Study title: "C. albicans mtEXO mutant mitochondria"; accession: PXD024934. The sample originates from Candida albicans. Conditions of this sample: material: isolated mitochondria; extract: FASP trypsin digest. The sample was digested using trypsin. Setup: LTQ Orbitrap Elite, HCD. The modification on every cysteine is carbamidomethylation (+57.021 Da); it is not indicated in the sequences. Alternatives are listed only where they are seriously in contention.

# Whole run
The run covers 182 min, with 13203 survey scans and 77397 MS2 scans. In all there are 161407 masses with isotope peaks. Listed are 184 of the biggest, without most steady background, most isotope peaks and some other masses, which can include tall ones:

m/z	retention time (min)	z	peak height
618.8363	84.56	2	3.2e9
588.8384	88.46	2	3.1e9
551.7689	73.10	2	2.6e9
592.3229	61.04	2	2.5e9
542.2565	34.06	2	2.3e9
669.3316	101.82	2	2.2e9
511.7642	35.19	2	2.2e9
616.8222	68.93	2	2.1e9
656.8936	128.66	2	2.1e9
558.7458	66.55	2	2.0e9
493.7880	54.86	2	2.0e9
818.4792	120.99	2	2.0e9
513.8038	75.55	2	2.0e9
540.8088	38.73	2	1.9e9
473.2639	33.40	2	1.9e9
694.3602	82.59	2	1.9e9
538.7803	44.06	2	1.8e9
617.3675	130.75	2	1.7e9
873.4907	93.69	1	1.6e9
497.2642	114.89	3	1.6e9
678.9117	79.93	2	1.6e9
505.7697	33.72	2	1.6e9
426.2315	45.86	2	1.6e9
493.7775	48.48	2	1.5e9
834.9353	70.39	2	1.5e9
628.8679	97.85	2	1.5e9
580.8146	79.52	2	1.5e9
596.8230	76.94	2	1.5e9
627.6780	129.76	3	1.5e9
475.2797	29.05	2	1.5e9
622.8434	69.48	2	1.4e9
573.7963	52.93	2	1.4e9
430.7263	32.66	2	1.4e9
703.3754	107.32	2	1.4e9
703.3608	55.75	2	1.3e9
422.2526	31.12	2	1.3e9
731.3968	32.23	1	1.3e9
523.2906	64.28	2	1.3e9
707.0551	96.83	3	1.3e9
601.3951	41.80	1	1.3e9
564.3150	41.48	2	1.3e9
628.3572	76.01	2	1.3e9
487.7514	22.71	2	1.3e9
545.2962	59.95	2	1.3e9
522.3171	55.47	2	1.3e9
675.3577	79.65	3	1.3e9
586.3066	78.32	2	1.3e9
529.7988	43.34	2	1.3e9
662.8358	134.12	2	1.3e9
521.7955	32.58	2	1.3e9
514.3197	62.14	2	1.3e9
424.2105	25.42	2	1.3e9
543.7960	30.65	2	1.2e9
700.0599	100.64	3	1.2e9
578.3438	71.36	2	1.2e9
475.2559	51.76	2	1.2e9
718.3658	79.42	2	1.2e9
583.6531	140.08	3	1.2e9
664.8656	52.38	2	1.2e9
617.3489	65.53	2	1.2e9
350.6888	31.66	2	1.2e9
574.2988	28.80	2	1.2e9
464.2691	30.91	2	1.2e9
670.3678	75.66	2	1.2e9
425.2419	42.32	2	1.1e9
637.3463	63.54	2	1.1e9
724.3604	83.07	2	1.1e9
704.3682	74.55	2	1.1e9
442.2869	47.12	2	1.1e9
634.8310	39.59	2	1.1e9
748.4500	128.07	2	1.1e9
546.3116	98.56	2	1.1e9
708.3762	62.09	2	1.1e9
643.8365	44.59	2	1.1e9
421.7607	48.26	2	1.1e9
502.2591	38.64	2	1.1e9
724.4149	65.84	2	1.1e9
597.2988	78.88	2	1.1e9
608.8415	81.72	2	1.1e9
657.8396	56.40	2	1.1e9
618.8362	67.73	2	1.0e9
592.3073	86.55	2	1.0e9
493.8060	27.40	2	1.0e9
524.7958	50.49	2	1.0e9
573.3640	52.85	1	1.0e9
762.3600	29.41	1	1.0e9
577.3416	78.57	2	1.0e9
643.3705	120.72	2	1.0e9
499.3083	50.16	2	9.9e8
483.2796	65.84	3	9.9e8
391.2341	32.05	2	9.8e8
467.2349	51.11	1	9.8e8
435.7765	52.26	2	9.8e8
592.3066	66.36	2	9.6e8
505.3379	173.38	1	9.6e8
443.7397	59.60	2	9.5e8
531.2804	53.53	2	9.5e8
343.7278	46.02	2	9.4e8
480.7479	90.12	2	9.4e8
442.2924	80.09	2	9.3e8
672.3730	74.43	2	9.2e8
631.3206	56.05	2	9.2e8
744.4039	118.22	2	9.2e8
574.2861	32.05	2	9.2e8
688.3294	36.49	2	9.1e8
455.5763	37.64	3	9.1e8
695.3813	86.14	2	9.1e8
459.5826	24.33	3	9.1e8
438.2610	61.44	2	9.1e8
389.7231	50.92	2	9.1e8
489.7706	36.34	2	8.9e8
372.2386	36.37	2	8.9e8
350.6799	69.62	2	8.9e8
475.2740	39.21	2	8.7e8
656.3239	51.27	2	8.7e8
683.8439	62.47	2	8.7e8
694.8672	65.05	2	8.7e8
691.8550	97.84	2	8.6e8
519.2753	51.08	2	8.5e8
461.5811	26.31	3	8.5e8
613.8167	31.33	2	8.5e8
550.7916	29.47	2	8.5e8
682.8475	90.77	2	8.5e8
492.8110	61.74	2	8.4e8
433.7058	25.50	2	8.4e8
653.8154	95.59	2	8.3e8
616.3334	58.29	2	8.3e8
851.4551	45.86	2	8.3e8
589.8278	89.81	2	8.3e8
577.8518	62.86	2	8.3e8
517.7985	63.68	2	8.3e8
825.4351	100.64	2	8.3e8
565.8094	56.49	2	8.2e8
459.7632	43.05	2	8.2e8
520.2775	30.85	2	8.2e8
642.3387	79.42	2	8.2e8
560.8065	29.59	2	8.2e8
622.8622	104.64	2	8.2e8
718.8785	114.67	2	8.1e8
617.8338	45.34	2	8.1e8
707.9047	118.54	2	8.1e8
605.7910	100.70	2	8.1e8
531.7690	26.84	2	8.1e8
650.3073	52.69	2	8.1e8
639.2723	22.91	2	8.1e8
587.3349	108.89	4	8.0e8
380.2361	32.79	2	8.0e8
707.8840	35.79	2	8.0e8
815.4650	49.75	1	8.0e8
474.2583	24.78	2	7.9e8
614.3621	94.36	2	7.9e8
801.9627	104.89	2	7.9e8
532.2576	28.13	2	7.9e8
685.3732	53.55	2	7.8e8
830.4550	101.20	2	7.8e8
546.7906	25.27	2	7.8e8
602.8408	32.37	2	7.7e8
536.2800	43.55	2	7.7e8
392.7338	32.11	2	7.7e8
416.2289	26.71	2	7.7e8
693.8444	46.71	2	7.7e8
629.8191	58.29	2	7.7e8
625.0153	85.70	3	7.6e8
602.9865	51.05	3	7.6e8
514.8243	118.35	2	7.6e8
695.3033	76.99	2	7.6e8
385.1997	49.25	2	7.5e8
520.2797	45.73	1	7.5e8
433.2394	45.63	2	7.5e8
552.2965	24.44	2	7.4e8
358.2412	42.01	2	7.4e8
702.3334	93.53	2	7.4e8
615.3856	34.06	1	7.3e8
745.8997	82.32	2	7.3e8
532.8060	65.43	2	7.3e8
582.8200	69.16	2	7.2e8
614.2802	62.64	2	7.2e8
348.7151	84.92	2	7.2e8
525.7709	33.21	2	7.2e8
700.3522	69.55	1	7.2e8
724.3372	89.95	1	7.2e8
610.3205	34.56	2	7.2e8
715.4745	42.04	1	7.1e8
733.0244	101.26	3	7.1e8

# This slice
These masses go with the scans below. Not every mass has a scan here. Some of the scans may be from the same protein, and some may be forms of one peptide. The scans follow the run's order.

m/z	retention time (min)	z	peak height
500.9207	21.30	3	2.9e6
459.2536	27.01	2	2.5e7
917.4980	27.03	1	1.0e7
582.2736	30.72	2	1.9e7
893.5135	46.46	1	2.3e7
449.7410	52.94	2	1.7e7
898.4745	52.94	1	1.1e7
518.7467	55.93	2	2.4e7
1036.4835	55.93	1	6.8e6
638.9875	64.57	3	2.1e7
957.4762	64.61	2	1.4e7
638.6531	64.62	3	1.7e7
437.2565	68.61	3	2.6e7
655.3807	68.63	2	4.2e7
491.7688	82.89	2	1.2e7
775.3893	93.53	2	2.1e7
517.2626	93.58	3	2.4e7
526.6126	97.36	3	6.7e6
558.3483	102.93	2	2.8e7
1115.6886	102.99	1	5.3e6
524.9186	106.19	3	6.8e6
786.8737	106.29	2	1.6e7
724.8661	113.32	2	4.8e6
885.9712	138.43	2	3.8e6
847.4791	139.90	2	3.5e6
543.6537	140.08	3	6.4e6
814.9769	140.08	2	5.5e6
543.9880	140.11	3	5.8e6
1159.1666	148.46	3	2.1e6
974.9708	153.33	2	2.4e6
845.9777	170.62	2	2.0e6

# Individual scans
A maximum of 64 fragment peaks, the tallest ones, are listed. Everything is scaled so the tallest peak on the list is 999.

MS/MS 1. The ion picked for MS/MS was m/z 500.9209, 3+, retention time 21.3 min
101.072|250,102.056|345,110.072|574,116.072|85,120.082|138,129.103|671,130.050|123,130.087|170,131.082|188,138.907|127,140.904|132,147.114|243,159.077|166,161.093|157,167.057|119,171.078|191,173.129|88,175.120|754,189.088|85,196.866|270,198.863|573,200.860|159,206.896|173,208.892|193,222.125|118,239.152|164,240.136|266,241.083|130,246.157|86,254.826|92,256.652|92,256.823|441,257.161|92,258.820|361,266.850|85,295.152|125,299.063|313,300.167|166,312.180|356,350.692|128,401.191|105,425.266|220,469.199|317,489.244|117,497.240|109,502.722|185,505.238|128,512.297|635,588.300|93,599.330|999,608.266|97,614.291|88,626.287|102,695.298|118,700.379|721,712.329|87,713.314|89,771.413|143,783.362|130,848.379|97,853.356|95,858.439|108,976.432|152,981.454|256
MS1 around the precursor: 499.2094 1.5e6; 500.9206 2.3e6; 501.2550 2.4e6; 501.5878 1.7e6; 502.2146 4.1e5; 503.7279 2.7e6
Assignment: QKQEESATSSLHR (99%)
From: Septation protein 7 (SEP7, Q59VX8)
Peak assignments:
| m/z | ion |
|---|---|
| 599.330 | y5 |
| 175.120 | y1 |
| 700.379 | y6 |
| 512.297 | y4 |
| 110.072 | imm(H) |
| 312.180 | y2 |
| 102.056 | imm(E) |
| 240.136 | b2-NH3 |
| 101.072 | a1 |
| 425.266 | y3 |
| 171.078 | TS-H2O internal |
| 131.082 | SA-CO internal |
| 300.167 | y5++ |
| 159.077 | SA internal |
| 239.152 | b2-H2O |
| 161.093 | TS-CO internal |
| 771.413 | y7 |
| 783.362 | b7-H2O |
| 350.692 | y6++ |
| 295.152 | y2-NH3 |
| 497.240 | b4-NH3 |
| 858.439 | y8 |
| 401.191 | b7++ |
| 626.287 | b5-NH3 |
| 257.161 | b2 |
| 256.652 | y4++ |
| 713.314 | b6-NH3 |
| 614.291 | y11-NH3++ |
| 712.329 | b6-H2O |
| 189.088 | TS internal |

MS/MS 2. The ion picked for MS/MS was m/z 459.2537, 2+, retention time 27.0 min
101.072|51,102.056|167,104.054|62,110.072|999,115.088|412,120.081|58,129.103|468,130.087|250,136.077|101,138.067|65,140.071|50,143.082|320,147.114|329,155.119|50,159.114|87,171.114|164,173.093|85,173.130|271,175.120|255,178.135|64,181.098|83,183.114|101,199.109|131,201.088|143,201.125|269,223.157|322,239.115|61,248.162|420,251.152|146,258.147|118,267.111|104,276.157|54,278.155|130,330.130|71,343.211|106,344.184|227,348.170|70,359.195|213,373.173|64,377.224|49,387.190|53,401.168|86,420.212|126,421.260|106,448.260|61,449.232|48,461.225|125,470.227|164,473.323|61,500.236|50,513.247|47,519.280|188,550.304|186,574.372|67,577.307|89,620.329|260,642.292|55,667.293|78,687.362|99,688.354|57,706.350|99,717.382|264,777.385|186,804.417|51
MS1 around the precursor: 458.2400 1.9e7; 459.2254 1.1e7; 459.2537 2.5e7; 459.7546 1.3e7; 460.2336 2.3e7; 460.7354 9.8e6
Assignment: LSPTVGDTK (99%)
From: Septation protein 7 (SEP7, Q59VX8)
Peak assignments:
| m/z | ion |
|---|---|
| 129.103 | y1-H2O |
| 248.162 | y2 |
| 147.114 | y1 |
| 173.130 | a2 |
| 201.125 | b2 |
| 717.382 | y7 |
| 620.329 | y6 |
| 130.087 | y1-NH3 |
| 359.195 | y7++ |
| 519.280 | y5 |
| 470.227 | PTVGD internal |
| 420.212 | y4 |
| 258.147 | TVG internal |
| 183.114 | b2-H2O |
| 373.173 | TVGD internal |
| 804.417 | y8 |
Likely interfering peptide: AAAEEAVMK [z=2] - b2 143.082, y2 278.155, y3 377.224, y4 448.260, y5 577.307, y6 706.350, y7 777.385

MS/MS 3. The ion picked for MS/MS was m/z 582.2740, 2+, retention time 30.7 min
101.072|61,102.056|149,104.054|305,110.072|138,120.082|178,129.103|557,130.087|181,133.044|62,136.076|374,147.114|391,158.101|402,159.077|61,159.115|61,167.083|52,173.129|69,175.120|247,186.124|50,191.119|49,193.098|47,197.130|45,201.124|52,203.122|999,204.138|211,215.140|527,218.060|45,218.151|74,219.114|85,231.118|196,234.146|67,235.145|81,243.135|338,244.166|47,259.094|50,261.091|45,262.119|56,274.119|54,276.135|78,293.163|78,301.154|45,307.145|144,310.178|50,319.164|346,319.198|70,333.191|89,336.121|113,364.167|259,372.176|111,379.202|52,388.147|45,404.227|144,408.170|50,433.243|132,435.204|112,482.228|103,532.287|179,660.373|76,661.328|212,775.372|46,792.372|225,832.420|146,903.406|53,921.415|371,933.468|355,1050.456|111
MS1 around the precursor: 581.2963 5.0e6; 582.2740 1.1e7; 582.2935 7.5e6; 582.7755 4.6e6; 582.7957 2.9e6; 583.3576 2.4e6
Assignment: LEEMEQASAR (99%)
From: Septation protein 7 (SEP7, Q59VX8)
Peak assignments:
| m/z | ion |
|---|---|
| 215.140 | a2 |
| 921.415 | y8 |
| 243.135 | b2 |
| 104.054 | imm(M) |
| 175.120 | y1 |
| 792.372 | y7 |
| 661.328 | y6 |
| 532.287 | y5 |
| 102.056 | imm(E) |
| 404.227 | y4 |
| 1050.456 | y9 |
| 372.176 | b3 |
| 333.191 | y3 |
| 101.072 | imm(Q) |
| 903.406 | y8-H2O |
Likely interfering peptide: MVTGDNINTAK [z=2] - y1 147.114, y2 218.151, b2 231.118, y3 319.198, y4 433.243, y6 660.373, y8 832.420, y9 933.468

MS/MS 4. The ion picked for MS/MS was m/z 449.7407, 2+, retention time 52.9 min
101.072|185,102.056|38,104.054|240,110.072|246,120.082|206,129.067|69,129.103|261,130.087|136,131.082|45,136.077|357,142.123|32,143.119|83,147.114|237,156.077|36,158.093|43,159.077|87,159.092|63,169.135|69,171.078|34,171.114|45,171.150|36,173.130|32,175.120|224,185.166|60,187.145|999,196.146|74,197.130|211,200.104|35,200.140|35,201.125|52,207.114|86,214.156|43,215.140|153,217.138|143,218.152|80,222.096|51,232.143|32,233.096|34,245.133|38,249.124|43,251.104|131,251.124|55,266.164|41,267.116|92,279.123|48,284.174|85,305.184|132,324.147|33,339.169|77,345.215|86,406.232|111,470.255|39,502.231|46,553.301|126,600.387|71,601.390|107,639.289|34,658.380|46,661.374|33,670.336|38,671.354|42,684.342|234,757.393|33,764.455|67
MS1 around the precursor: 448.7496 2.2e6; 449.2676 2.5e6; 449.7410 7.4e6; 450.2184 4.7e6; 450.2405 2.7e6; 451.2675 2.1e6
Assignment: TLMFTSAK (99%)
From: Septation protein 7 (SEP7, Q59VX8)
Peak assignments:
| m/z | ion |
|---|---|
| 187.145 | a2 |
| 129.103 | y1-H2O |
| 104.054 | imm(M) |
| 147.114 | y1 |
| 684.342 | y6 |
| 197.130 | b2-H2O |
| 120.082 | imm(F) |
| 215.140 | b2 |
| 217.138 | LM-CO internal |
| 130.087 | y1-NH3 |
| 305.184 | y3 |
| 553.301 | y5 |
| 406.232 | y4 |
| 159.077 | SA internal |
| 218.152 | y2 |
| 201.125 | y2-NH3 |
| 131.082 | SA-CO internal |
| 249.124 | FT internal |
| 245.133 | LM internal |
| 200.140 | y2-H2O |

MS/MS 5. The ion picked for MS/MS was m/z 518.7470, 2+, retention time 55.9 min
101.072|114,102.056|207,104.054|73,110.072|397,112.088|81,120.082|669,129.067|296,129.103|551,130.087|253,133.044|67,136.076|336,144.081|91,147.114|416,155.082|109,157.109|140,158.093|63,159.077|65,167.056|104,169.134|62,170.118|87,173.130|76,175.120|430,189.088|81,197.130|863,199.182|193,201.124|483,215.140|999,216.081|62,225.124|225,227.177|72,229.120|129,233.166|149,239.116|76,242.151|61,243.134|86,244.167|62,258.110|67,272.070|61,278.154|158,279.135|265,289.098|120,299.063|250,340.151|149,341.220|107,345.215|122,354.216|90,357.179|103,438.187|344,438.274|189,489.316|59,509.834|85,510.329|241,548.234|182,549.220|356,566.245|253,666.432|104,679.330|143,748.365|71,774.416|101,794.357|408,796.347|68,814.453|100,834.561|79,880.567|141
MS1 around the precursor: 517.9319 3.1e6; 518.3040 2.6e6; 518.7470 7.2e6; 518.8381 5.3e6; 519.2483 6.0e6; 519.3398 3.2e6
Assignment: EIDIQCMK (99%)
From: Septation protein 7 (SEP7, Q59VX8)
Peak assignments:
| m/z | ion |
|---|---|
| 215.140 | a2 |
| 129.103 | y1-H2O |
| 147.114 | y1 |
| 794.357 | y6 |
| 549.220 | y4-NH3 |
| 438.187 | y3 |
| 130.087 | y1-NH3 |
| 566.245 | y4 |
| 225.124 | b2-H2O |
| 102.056 | a1 |
| 548.234 | y4-H2O |
| 278.154 | y2 |
| 340.151 | b3-H2O |
| 679.330 | y5 |
| 101.072 | imm(Q) |
| 357.179 | DIQ internal |
| 243.134 | b2 |
| 104.054 | imm(M) |
| 133.044 | imm(C(cam)) |

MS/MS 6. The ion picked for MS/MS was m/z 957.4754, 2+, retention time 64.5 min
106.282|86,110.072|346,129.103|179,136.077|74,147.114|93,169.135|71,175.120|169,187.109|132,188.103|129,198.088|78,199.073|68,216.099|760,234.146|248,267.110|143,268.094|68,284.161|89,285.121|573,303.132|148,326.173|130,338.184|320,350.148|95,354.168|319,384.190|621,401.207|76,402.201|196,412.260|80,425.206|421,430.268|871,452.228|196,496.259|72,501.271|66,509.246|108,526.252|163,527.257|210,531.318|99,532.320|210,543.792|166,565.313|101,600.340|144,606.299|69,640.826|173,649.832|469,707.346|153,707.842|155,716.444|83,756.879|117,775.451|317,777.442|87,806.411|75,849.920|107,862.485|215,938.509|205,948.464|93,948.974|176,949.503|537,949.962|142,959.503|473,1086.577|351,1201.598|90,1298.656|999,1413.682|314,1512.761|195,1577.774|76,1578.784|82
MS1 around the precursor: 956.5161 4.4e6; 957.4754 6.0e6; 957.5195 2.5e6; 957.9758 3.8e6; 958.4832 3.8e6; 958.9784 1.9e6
Assignment: NTSVVDPDHSSPIINYR (99%)
From: Septation protein 7 (SEP7, Q59VX8)
Peak assignments:
| m/z | ion |
|---|---|
| 1298.656 | y11 |
| 216.099 | b2 |
| 384.190 | b4-H2O |
| 285.121 | b3-H2O |
| 649.832 | y11++ |
| 1086.577 | y9 |
| 110.072 | imm(H) |
| 338.184 | y2 |
| 775.451 | y6 |
| 1413.682 | y12 |
| 862.485 | y7 |
| 402.201 | b4 |
| 452.228 | y3 |
| 1512.761 | y13 |
| 948.974 | prec-H2O++ isotope |
| 640.826 | y11-H2O++ |
| 175.120 | y1 |
| 543.792 | y9++ |
| 707.842 | y12++ isotope |
| 707.346 | y12++ |
| 303.132 | b3 |
| 187.109 | SV internal |
| 188.103 | a2 |
| 756.879 | y13++ |
| 565.313 | y4 |
| 350.148 | PDH internal |
| 948.464 | prec-H2O++ |
| 1201.598 | y10 |
| 198.088 | b2-H2O |
| 401.207 | SVVD internal |
| 806.411 | y14++ |
| 136.077 | imm(Y) |
| 199.073 | b2-NH3 |
| 501.271 | b5 |

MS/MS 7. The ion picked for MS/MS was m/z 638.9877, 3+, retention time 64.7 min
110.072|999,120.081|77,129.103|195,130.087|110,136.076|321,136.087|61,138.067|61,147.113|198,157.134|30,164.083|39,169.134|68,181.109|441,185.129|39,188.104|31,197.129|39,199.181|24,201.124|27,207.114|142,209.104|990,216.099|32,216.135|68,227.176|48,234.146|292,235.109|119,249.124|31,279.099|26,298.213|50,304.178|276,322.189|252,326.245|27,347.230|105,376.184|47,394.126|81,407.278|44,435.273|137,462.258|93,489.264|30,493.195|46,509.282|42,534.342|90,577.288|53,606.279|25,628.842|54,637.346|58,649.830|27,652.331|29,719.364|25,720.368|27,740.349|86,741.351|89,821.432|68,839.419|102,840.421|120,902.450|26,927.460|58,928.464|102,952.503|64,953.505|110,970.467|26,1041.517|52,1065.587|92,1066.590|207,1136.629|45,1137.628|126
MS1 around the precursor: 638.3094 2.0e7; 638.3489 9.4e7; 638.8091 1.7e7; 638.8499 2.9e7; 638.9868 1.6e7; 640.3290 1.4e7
Assignment: no confident match

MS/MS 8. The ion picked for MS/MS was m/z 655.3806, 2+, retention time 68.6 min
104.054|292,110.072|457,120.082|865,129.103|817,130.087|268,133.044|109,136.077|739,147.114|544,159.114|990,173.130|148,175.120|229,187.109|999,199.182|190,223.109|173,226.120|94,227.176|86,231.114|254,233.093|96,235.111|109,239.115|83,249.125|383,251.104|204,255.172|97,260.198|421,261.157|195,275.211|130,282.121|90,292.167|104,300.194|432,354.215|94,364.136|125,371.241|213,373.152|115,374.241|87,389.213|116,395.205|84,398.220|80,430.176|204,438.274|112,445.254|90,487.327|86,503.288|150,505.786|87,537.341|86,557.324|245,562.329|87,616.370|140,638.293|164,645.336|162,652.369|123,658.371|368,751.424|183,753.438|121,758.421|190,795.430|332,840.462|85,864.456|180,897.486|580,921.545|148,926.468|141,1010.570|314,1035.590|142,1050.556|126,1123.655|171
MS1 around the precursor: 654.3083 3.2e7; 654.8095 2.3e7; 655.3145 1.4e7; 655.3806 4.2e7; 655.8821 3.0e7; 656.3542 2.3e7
Assignment: SVLLGSHLQDLK (99%)
From: Septation protein 7 (SEP7, Q59VX8)
Peak assignments:
| m/z | ion |
|---|---|
| 187.109 | b2 |
| 159.114 | a2 |
| 129.103 | y1-H2O |
| 897.486 | y8 |
| 147.114 | y1 |
| 110.072 | imm(H) |
| 300.194 | b3 |
| 260.198 | y2 |
| 1010.570 | y9 |
| 130.087 | y1-NH3 |
| 199.182 | LL-CO internal |
| 1123.655 | y10 |
| 503.288 | y4 |
| 616.370 | y5 |
| 1050.556 | b10 |
| 282.121 | GSH internal |
| 562.329 | y10++ |
| 505.786 | y9++ |
| 227.176 | LL internal |
| 840.462 | y7 |
| 395.205 | LGSH internal |
Likely interfering peptide: EFNGLVDVYKK [z=2] - y2 275.211, y3 438.274, y4 537.341, y5 652.369, y8 921.545, y9 1035.590

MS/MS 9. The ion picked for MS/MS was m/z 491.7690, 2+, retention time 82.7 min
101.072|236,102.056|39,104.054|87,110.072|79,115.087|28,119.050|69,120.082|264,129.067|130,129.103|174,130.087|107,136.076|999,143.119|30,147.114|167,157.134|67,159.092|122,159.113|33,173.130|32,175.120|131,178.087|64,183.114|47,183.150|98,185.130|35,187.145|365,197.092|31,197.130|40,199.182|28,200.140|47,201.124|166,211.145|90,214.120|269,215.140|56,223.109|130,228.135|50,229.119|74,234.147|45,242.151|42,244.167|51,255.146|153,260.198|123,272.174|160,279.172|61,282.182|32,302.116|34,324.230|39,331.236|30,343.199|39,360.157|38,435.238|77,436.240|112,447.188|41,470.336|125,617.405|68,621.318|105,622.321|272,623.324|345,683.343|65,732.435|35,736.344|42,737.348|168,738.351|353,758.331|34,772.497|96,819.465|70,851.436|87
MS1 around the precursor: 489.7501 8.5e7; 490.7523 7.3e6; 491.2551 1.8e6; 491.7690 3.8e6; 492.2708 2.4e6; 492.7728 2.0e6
Assignment: YSDFPILK (99%)
From: Septation protein 7 (SEP7, Q59VX8)
Peak assignments:
| m/z | ion |
|---|---|
| 136.076 | imm(Y) |
| 120.082 | imm(F) |
| 129.103 | y1-H2O |
| 147.114 | y1 |
| 223.109 | a2 |
| 470.336 | y4 |
| 260.198 | y2 |
| 130.087 | y1-NH3 |
| 819.465 | y7 |
| 617.405 | y5 |
| 447.188 | SDFP internal |
| 324.230 | PIL internal |
| 360.157 | DFP internal |
| 732.435 | y6 |

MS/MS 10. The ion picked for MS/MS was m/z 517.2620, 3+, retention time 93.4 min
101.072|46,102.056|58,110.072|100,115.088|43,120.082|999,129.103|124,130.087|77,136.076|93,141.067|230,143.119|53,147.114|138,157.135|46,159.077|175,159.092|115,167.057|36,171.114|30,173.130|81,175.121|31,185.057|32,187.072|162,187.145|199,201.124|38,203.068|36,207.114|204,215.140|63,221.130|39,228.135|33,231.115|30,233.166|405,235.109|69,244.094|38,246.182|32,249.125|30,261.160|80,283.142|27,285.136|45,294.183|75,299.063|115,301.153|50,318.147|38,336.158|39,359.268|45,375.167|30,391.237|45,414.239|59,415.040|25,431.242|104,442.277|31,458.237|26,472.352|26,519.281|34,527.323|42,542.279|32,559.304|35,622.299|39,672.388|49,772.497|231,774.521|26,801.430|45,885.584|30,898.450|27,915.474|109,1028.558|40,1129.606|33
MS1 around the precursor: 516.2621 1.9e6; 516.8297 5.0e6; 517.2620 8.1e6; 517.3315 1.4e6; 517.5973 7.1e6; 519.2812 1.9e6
Assignment: ADSFTLNELQHFK (99%)
From: Septation protein 7 (SEP7, Q59VX8)
Peak assignments:
| m/z | ion |
|---|---|
| 120.082 | imm(F) |
| 207.114 | SF-CO internal |
| 187.145 | TL-CO internal |
| 159.077 | a2 |
| 187.072 | b2 |
| 147.114 | y1 |
| 129.103 | y1-H2O |
| 915.474 | y7 |
| 431.242 | y3 |
| 110.072 | imm(H) |
| 130.087 | y1-NH3 |
| 294.183 | y2 |
| 235.109 | SF internal |
| 215.140 | TL internal |
| 102.056 | imm(E) |
| 672.388 | y5 |
| 101.072 | imm(Q) |
| 285.136 | HF internal |
| 801.430 | y6 |
| 1028.558 | y8 |
| 336.158 | SFT internal |
| 221.130 | FT-CO internal |
| 318.147 | SFT-H2O internal |
| 244.094 | NE internal |
| 203.068 | DS internal |
| 559.304 | y4 |
| 228.135 | LN internal |
| 1129.606 | y9 |
| 542.279 | y4-NH3 |
| 185.057 | DS-H2O internal |
| 231.115 | FT-H2O internal |
| 249.125 | FT internal |
| 898.450 | y7-NH3 |
| 458.237 | y7++ |
Likely interfering peptide: FLGGSVILVK [z=2] - y2 246.182, b2 261.160, y3 359.268, y4 472.352, y8 772.497, y9 885.584

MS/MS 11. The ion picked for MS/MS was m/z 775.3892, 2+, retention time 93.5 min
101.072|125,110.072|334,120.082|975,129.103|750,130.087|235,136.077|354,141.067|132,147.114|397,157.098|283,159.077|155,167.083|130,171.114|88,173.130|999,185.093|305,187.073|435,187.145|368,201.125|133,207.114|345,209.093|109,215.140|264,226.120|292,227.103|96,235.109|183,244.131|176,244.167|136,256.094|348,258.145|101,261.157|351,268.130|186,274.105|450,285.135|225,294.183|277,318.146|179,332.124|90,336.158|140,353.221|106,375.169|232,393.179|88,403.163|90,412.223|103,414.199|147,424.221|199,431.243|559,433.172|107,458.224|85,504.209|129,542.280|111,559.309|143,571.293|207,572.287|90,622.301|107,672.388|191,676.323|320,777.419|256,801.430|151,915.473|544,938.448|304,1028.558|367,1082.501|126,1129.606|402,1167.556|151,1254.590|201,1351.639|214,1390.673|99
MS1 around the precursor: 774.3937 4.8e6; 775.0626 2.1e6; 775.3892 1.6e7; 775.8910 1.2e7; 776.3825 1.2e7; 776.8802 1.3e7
Same neutral mass as scan 10, in a different charge state and at about the same time. The peaks in common include scan 10's y1, y2, y3, y5, y6, y7, y8 and y9.
Assignment: ADSFTLNELQHFK (99%)
From: Septation protein 7 (SEP7, Q59VX8)
Peak assignments:
| m/z | ion |
|---|---|
| 120.082 | imm(F) |
| 129.103 | y1-H2O |
| 431.243 | y3 |
| 915.473 | y7 |
| 274.105 | b3 |
| 187.073 | b2 |
| 1129.606 | y9 |
| 147.114 | y1 |
| 1028.558 | y8 |
| 256.094 | b3-H2O |
| 110.072 | imm(H) |
| 294.183 | y2 |
| 130.087 | y1-NH3 |
| 672.388 | y5 |
| 318.146 | SFT-H2O internal |
| 159.077 | a2 |
| 801.430 | y6 |
| 336.158 | SFT internal |
| 504.209 | b5-H2O |
| 101.072 | imm(Q) |
| 542.280 | y4-NH3 |
| 403.163 | b4-H2O |
| 458.224 | TLNE internal |
Likely interfering peptide: SIPSTQYGFFYNK [z=2] - b2 201.125, y2 261.157, y3 424.221, y4 571.293, y7 938.448, y9 1167.556, y10 1254.590, y11 1351.639

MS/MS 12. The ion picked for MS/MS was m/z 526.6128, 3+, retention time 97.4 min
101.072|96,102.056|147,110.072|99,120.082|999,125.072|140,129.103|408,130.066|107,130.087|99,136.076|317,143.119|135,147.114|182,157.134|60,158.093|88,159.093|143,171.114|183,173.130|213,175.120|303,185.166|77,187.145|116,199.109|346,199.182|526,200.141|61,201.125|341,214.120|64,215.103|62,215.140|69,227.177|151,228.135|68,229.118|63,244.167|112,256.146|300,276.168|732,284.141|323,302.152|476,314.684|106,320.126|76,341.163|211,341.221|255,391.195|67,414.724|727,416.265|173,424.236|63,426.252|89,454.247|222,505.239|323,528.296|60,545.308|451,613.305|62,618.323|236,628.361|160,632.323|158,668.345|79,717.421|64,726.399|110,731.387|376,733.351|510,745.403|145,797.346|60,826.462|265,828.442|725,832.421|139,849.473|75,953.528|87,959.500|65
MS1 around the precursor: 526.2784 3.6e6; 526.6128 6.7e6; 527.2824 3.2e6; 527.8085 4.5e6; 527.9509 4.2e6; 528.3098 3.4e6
Assignment: KYPWGLVDINDTR via the M+1 peak (99%)
From: Septation protein 7 (SEP7, Q59VX8)
Peak assignments:
| m/z | ion |
|---|---|
| 276.168 | y2 |
| 733.351 | y6 |
| 505.239 | y4 |
| 136.076 | imm(Y) |
| 175.120 | y1 |
| 826.462 | b7-H2O |
| 618.323 | y5 |
| 454.247 | PWGL internal |
| 341.163 | PWG internal |
| 632.323 | b5 |
| 745.403 | b6 |
| 159.093 | imm(W) |
| 832.421 | y7 |
| 158.093 | y1-NH3 |
| 668.345 | PWGLVD internal |
| 391.195 | y3 |
| 959.500 | b8 |

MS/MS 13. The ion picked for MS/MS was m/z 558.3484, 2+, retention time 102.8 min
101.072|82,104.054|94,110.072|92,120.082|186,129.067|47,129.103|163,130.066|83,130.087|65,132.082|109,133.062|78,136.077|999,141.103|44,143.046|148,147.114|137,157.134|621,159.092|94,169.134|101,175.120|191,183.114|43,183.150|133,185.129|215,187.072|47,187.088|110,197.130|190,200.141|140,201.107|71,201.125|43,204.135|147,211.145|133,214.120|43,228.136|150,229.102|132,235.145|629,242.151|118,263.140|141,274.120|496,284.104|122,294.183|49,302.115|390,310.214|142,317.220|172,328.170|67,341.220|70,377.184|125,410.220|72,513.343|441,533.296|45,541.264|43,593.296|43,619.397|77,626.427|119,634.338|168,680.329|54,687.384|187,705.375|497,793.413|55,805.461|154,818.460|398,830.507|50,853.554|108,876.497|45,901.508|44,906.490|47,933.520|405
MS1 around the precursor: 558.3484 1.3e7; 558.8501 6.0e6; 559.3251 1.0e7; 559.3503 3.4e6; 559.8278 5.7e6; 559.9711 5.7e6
Assignment: YVNIIPVIGK (99%)
From: Septation protein 7 (SEP7, Q59VX8)
Peak assignments:
| m/z | ion |
|---|---|
| 136.077 | imm(Y) |
| 235.145 | a2 |
| 513.343 | y5 |
| 317.220 | y3 |
| 129.103 | y1-H2O |
| 204.135 | y2 |
| 310.214 | IPV internal |
| 263.140 | b2 |
| 147.114 | y1 |
| 377.184 | b3 |
| 626.427 | y6 |
| 853.554 | y8 |
| 341.220 | NII internal |
| 130.087 | y1-NH3 |
Likely interfering peptide: AIGAGEFALLR [z=2] - y1 175.120, b2 185.129, b3 242.151, y5 619.397, y7 805.461, y8 876.497, y9 933.520

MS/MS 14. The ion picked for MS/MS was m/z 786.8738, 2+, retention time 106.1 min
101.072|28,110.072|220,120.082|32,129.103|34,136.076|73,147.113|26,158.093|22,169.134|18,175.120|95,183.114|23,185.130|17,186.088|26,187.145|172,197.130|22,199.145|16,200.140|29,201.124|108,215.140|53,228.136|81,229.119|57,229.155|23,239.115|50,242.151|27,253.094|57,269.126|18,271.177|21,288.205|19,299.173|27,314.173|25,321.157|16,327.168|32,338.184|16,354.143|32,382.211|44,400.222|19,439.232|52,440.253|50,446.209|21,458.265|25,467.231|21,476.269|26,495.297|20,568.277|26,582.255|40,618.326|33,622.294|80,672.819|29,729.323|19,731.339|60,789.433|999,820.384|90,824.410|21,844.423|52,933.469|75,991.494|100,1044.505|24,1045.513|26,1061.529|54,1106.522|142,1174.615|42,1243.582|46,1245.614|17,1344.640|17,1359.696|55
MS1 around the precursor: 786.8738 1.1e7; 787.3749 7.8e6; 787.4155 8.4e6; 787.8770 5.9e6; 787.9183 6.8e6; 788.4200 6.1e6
Assignment: DLTHDFLYETYR (99%)
From: Septation protein 7 (SEP7, Q59VX8)
Peak assignments:
| m/z | ion |
|---|---|
| 110.072 | imm(H) |
| 1106.522 | y8 |
| 201.124 | a2 |
| 991.494 | y7 |
| 175.120 | y1 |
| 622.294 | y9++ |
| 136.076 | imm(Y) |
| 731.339 | y5 |
| 229.119 | b2 |
| 439.232 | y3 |
| 844.423 | y6 |
| 1243.582 | y9 |
| 582.255 | b5 |
| 354.143 | THD internal |
| 120.082 | imm(F) |
| 672.819 | y10++ |
| 568.277 | y4 |
| 158.093 | y1-NH3 |
| 467.231 | b4 |
| 729.323 | b6 |
| 1344.640 | y10 |
| 338.184 | y2 |
| 321.157 | y2-NH3 |
Likely interfering peptide: TIGGALQISDNSELR [z=2] - b2 215.140, y2 288.205, b5 400.222, y5 618.326, y7 820.384, y8 933.469, y9 1061.529, y10 1174.615, y13 1359.696

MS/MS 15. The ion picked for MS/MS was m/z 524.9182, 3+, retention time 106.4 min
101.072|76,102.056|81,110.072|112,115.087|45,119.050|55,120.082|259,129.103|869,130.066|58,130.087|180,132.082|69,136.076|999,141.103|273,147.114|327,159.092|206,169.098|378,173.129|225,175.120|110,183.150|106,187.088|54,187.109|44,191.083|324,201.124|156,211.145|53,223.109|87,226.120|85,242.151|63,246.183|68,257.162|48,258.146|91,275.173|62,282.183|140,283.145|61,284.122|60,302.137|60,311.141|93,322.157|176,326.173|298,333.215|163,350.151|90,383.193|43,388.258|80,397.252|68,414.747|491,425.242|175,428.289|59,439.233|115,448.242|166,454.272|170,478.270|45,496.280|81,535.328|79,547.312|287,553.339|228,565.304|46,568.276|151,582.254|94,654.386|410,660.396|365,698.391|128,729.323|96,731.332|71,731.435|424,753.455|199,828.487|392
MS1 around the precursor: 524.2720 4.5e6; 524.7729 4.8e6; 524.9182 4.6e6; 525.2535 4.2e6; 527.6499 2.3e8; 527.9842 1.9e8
Same neutral mass as scan 14, in a different charge state and at about the same time. The peaks in common include that scan's b5, b6, y1, y3, y4 and y5.
Assignment: DLTHDFLYETYR (99%)
From: Septation protein 7 (SEP7, Q59VX8)
Peak assignments:
| m/z | ion |
|---|---|
| 136.076 | imm(Y) |
| 120.082 | imm(F) |
| 201.124 | a2 |
| 568.276 | y4 |
| 439.233 | y3 |
| 110.072 | imm(H) |
| 175.120 | y1 |
| 729.323 | b6 |
| 582.254 | b5 |
| 102.056 | imm(E) |
| 731.332 | y5 |

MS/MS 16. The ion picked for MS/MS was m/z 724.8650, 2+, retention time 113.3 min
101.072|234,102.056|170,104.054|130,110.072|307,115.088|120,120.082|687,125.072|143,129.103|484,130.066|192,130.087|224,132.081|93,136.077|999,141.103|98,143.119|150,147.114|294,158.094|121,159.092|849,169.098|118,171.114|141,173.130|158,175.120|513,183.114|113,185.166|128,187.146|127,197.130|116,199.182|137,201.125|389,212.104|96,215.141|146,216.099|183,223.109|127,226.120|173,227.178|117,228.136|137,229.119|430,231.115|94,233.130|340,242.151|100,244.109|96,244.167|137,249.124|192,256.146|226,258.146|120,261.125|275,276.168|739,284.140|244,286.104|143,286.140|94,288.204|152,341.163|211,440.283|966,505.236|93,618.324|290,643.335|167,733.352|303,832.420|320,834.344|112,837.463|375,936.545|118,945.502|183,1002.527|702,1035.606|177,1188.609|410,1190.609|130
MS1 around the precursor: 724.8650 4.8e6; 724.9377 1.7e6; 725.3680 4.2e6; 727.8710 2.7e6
Assignment: YPWGLVDINDTR (99%)
From: Septation protein 7 (SEP7, Q59VX8)
Peak assignments:
| m/z | ion |
|---|---|
| 136.077 | imm(Y) |
| 159.092 | imm(W) |
| 276.168 | y2 |
| 1002.527 | y9 |
| 175.120 | y1 |
| 1188.609 | y10 |
| 233.130 | a2 |
| 832.420 | y7 |
| 733.352 | y6 |
| 618.324 | y5 |
| 261.125 | b2 |
| 341.163 | PWG internal |
| 945.502 | y8 |
| 643.335 | y11++ |
| 158.094 | y1-NH3 |
| 505.236 | y4 |

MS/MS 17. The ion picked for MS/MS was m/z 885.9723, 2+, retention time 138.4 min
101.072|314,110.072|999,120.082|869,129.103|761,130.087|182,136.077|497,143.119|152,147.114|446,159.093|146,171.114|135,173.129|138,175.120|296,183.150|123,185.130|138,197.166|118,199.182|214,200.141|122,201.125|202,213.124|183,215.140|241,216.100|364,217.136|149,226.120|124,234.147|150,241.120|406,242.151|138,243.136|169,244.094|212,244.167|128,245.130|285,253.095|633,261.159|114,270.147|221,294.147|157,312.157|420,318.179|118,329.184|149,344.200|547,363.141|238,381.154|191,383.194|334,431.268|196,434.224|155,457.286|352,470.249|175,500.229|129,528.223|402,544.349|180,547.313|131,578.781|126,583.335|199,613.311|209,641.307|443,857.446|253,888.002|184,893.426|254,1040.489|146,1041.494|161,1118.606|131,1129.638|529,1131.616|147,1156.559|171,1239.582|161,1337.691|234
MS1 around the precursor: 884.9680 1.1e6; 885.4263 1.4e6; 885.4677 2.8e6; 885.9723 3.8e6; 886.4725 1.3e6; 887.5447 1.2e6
Assignment: HDQFIPMLQLIEASK via the M+1 peak (99%)
From: Uncharacterized protein (FOB64_000518, A0A8H6C4B8)
Peak assignments:
| m/z | ion |
|---|---|
| 110.072 | imm(H) |
| 120.082 | imm(F) |
| 129.103 | y1-H2O |
| 253.095 | b2 |
| 1129.638 | y10 |
| 147.114 | y1 |
| 641.307 | b5 |
| 528.223 | b4 |
| 101.072 | imm(Q) |
| 363.141 | b3-H2O |
| 613.311 | a5 |
| 583.335 | PMLQL internal |
| 381.154 | b3 |
| 130.087 | y1-NH3 |
| 470.249 | PMLQ internal |
| 434.224 | y4 |
| 234.147 | y2 |
| 547.313 | y5 |
| 500.229 | a4 |

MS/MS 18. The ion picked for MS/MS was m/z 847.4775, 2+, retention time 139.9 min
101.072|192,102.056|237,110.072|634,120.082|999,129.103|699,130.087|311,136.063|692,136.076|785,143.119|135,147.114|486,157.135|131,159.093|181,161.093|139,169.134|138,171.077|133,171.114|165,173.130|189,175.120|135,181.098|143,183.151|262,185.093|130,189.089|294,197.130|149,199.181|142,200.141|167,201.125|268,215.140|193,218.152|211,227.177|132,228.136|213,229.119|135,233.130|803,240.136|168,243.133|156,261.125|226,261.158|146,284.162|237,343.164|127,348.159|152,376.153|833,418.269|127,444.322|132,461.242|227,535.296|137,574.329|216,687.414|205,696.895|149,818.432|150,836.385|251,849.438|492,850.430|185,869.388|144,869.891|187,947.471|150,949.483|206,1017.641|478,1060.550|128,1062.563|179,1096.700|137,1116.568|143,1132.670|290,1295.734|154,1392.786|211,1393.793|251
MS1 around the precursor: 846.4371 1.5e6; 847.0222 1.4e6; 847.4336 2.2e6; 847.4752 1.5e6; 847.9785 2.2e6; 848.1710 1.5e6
Assignment: TSIPYDPSYLILIAK (99%)
From: Uncharacterized protein (FOB64_000518, A0A8H6C4B8)
Peak assignments:
| m/z | ion |
|---|---|
| 376.153 | PYD internal |
| 136.076 | imm(Y) |
| 129.103 | y1-H2O |
| 147.114 | y1 |
| 1017.641 | y9 |
| 130.087 | y1-NH3 |
| 189.089 | b2 |
| 1132.670 | y10 |
| 201.125 | y2-NH3 |
| 1393.793 | y12 isotope |
| 284.162 | b3-H2O |
| 461.242 | SIPY internal |
| 574.329 | PSYLI internal |
| 218.152 | y2 |
| 1392.786 | y12 |
| 687.414 | PSYLIL internal |
| 200.141 | y2-H2O |
| 1295.734 | y11 |
| 348.159 | PSY internal |
| 696.895 | y12++ |
| 161.093 | a2 |
| 171.077 | b2-H2O |
| 444.322 | y4 |

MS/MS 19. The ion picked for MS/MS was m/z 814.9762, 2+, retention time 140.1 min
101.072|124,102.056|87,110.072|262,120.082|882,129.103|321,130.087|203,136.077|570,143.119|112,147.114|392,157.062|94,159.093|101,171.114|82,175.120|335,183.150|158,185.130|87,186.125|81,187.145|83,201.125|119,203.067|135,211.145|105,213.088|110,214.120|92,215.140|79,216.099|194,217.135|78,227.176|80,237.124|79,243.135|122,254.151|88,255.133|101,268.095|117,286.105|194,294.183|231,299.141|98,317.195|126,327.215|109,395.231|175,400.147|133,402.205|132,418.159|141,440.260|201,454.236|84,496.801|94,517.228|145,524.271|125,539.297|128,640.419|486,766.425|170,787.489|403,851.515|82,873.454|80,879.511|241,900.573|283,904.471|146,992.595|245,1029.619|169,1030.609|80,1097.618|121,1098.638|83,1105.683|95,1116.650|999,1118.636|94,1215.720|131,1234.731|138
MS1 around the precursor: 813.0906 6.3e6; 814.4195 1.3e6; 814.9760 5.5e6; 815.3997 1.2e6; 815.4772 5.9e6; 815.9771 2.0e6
Assignment: GIRPDINLLLETFK (99%)
From: Uncharacterized protein (FOB64_000518, A0A8H6C4B8)
Peak assignments:
| m/z | ion |
|---|---|
| 120.082 | imm(F) |
| 147.114 | y1 |
| 129.103 | y1-H2O |
| 992.595 | b9 |
| 879.511 | b8 |
| 294.183 | y2 |
| 130.087 | y1-NH3 |
| 440.260 | b8++ |
| 395.231 | y3 |
| 766.425 | b7 |
| 1234.731 | b11 |
| 539.297 | b5 |
| 524.271 | y4 |
| 143.119 | a2 |
| 327.215 | b3 |
| 1105.683 | b10 |
| 496.801 | b9++ |
| 102.056 | imm(E) |
| 851.515 | a8 |
| 171.114 | b2 |

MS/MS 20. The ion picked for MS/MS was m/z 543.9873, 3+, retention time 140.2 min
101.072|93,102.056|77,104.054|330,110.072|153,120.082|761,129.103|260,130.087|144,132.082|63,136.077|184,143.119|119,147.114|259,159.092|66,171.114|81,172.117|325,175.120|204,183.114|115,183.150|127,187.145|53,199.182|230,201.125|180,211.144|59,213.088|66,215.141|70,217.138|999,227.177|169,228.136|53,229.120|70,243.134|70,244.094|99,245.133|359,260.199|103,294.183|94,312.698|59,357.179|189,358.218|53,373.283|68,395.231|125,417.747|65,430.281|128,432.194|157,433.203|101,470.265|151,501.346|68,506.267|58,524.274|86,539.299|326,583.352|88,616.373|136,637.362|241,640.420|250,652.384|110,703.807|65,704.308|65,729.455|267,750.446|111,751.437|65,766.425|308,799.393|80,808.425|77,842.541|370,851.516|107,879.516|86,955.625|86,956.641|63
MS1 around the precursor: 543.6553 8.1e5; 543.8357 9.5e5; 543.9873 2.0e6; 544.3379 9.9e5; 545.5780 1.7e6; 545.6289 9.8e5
Assignment: GIRPDINLLLETFK via the M+1 peak (99%)
From: Uncharacterized protein (FOB64_000518, A0A8H6C4B8)
Peak assignments:
| m/z | ion |
|---|---|
| 120.082 | imm(F) |
| 539.299 | b5 |
| 766.425 | b7 |
| 129.103 | y1-H2O |
| 147.114 | y1 |
| 637.362 | y5 |
| 130.087 | y1-NH3 |
| 395.231 | y3 |
| 143.119 | a2 |
| 750.446 | y6 |
| 652.384 | b6 |
| 851.516 | a8 |
| 294.183 | y2 |
| 524.274 | y4 |
| 879.516 | b8 |
| 171.114 | b2 |
| 102.056 | imm(E) |
| 506.267 | y4-H2O |

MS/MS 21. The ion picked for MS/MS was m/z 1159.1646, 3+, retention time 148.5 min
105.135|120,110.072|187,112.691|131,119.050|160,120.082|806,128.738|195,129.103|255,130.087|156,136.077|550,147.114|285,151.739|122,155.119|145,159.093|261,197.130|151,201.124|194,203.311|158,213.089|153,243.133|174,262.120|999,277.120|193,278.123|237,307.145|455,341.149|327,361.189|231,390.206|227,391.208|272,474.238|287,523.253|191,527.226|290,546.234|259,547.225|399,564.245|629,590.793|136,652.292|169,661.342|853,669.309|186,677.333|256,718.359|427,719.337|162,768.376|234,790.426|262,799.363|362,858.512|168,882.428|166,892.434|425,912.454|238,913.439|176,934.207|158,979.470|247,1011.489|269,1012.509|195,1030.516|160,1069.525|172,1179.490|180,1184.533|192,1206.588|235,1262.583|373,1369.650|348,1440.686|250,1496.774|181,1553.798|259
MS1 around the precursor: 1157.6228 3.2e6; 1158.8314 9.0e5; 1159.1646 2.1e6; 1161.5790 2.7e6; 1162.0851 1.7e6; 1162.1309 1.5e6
Assignment: FNVPTFQFDNSLNDYDEDEDYDLIQECK via the M+2 peak (50%); FNVPTFQFDN[Deamidated]SLNDYDEDEDYDLIQECK via the M+1 peak (20%); FNVPTFQFDNSLN[Deamidated]DYDEDEDYDLIQECK via the M+1 peak (15%)
The extra dalton could be deamidation or an isotope peak.
From: Septation protein 7 (SEP7, Q59VX8)
Peak assignments (first sequence):
| m/z | ion |
|---|---|
| 262.120 | b2 |
| 120.082 | imm(F) |
| 564.245 | y4 |
| 136.077 | imm(Y) |
| 307.145 | y2 |
| 547.225 | y4-NH3 |
| 474.238 | PTFQ internal |
| 147.114 | y1 |
| 546.234 | y4-H2O |
| 677.333 | y5 |
| 129.103 | y1-H2O |
| 361.189 | b3 |
| 130.087 | y1-NH3 |

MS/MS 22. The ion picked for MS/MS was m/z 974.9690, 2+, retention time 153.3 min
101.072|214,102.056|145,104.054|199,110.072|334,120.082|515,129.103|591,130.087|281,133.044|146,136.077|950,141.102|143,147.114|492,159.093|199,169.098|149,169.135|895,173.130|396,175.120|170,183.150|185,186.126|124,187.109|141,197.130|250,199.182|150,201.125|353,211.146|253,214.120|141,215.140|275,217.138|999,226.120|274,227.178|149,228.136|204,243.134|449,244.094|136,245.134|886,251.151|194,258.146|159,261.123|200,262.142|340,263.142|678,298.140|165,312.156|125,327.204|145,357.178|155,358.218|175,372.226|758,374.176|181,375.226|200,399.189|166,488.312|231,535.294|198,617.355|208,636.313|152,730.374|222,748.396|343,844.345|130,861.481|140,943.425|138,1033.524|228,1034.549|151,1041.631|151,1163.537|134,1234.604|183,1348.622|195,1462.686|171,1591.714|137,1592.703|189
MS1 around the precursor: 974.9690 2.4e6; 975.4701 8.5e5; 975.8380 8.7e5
Assignment: LMLENDENEIMELIDK (99%)
From: Uncharacterized protein (FOB64_000518, A0A8H6C4B8)
Peak assignments:
| m/z | ion |
|---|---|
| 217.138 | a2 |
| 245.134 | b2 |
| 129.103 | y1-H2O |
| 147.114 | y1 |
| 748.396 | y6 |
| 262.142 | y2 |
| 130.087 | y1-NH3 |
| 488.312 | y4 |
| 617.355 | y5 |
| 375.226 | y3 |
| 104.054 | imm(M) |
| 374.176 | MLE internal |
| 358.218 | b3 |
| 1462.686 | y12 |
| 357.178 | LEN internal |
| 102.056 | imm(E) |
| 861.481 | y7 |
| 1591.714 | y13 |

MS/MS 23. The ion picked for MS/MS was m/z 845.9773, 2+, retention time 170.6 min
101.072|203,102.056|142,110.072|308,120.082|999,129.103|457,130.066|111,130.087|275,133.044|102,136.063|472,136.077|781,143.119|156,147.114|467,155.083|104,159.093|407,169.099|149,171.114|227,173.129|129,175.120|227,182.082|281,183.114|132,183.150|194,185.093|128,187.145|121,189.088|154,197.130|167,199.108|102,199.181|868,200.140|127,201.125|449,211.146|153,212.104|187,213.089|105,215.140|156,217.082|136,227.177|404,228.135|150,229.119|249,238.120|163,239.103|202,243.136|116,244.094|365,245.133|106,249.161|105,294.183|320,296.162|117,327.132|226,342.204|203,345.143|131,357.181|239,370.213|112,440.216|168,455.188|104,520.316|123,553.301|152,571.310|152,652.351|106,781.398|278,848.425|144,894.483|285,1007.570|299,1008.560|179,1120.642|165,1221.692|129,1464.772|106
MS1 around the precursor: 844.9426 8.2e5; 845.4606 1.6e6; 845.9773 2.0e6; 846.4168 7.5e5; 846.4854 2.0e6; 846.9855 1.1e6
Assignment: LLDQTLLIENMLFK (99%)
From: Uncharacterized protein (FOB64_000518, A0A8H6C4B8)
Peak assignments:
| m/z | ion |
|---|---|
| 120.082 | imm(F) |
| 199.181 | a2 |
| 147.114 | y1 |
| 129.103 | y1-H2O |
| 227.177 | b2 |
| 294.183 | y2 |
| 1007.570 | y8 |
| 894.483 | y7 |
| 781.398 | y6 |
| 130.087 | y1-NH3 |
| 357.181 | LDQ internal |
| 327.132 | DQT-H2O internal |
| 342.204 | b3 |
| 101.072 | imm(Q) |
| 1120.642 | y9 |
| 571.310 | b5 |
| 553.301 | b5-H2O |
| 102.056 | imm(E) |
| 345.143 | DQT internal |
| 1221.692 | y10 |
| 1464.772 | y12 |
| 652.351 | y5 |

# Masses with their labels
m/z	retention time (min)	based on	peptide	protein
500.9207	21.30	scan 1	QKQEESATSSLHR	SEP7
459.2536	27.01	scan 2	LSPTVGDTK	SEP7
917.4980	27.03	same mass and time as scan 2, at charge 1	LSPTVGDTK	SEP7
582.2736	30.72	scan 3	LEEMEQASAR	SEP7
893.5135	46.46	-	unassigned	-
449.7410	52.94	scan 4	TLMFTSAK	SEP7
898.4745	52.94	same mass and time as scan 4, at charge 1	TLMFTSAK	SEP7
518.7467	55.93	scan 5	EIDIQCMK	SEP7
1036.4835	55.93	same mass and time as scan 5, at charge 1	EIDIQCMK	SEP7
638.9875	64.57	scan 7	unassigned	-
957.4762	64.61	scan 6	NTSVVDPDHSSPIINYR	SEP7
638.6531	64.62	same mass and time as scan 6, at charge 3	NTSVVDPDHSSPIINYR	SEP7
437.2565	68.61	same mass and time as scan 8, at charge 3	SVLLGSHLQDLK	SEP7
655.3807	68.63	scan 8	SVLLGSHLQDLK	SEP7
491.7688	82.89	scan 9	YSDFPILK	SEP7
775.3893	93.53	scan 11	ADSFTLNELQHFK	SEP7
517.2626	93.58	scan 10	ADSFTLNELQHFK	SEP7
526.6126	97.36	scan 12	KYPWGLVDINDTR via the M+1 peak	SEP7
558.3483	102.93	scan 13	YVNIIPVIGK	SEP7
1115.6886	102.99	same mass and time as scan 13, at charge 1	YVNIIPVIGK	SEP7
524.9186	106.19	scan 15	DLTHDFLYETYR	SEP7
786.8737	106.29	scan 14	DLTHDFLYETYR	SEP7
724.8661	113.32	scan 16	YPWGLVDINDTR	SEP7
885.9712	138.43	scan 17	HDQFIPMLQLIEASK via the M+1 peak	Uncharacterized protein (A0A8H6C4B8)
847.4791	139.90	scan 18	TSIPYDPSYLILIAK	Uncharacterized protein (A0A8H6C4B8)
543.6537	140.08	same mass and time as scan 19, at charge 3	GIRPDINLLLETFK	Uncharacterized protein (A0A8H6C4B8)
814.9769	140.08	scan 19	GIRPDINLLLETFK	Uncharacterized protein (A0A8H6C4B8)
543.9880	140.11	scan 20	GIRPDINLLLETFK via the M+1 peak	Uncharacterized protein (A0A8H6C4B8)
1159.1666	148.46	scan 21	FNVPTFQFDNSLNDYDEDEDYDLIQECK via the M+2 peak (uncertain)	SEP7
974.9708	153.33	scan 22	LMLENDENEIMELIDK	Uncharacterized protein (A0A8H6C4B8)
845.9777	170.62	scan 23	LLDQTLLIENMLFK	Uncharacterized protein (A0A8H6C4B8)

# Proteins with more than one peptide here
- Scans 1, 2, 3, 4, 5, 6, 8, 9, 10, 11, 12, 13, 14, 15, 16 and 21: 14 peptides of Septation protein 7 (SEP7, Q59VX8). These scans cover residues 12-28, 69-85, 196-203, 208-230, 240-267, 307-351, 537-546 and 577-589 of its 670 residues.
- Scans 17, 18, 19, 20, 22 and 23: 5 peptides of Uncharacterized protein (FOB64_000518, A0A8H6C4B8). These scans cover residues 49-78, 179-192, 340-353 and 411-426 of its 440 residues.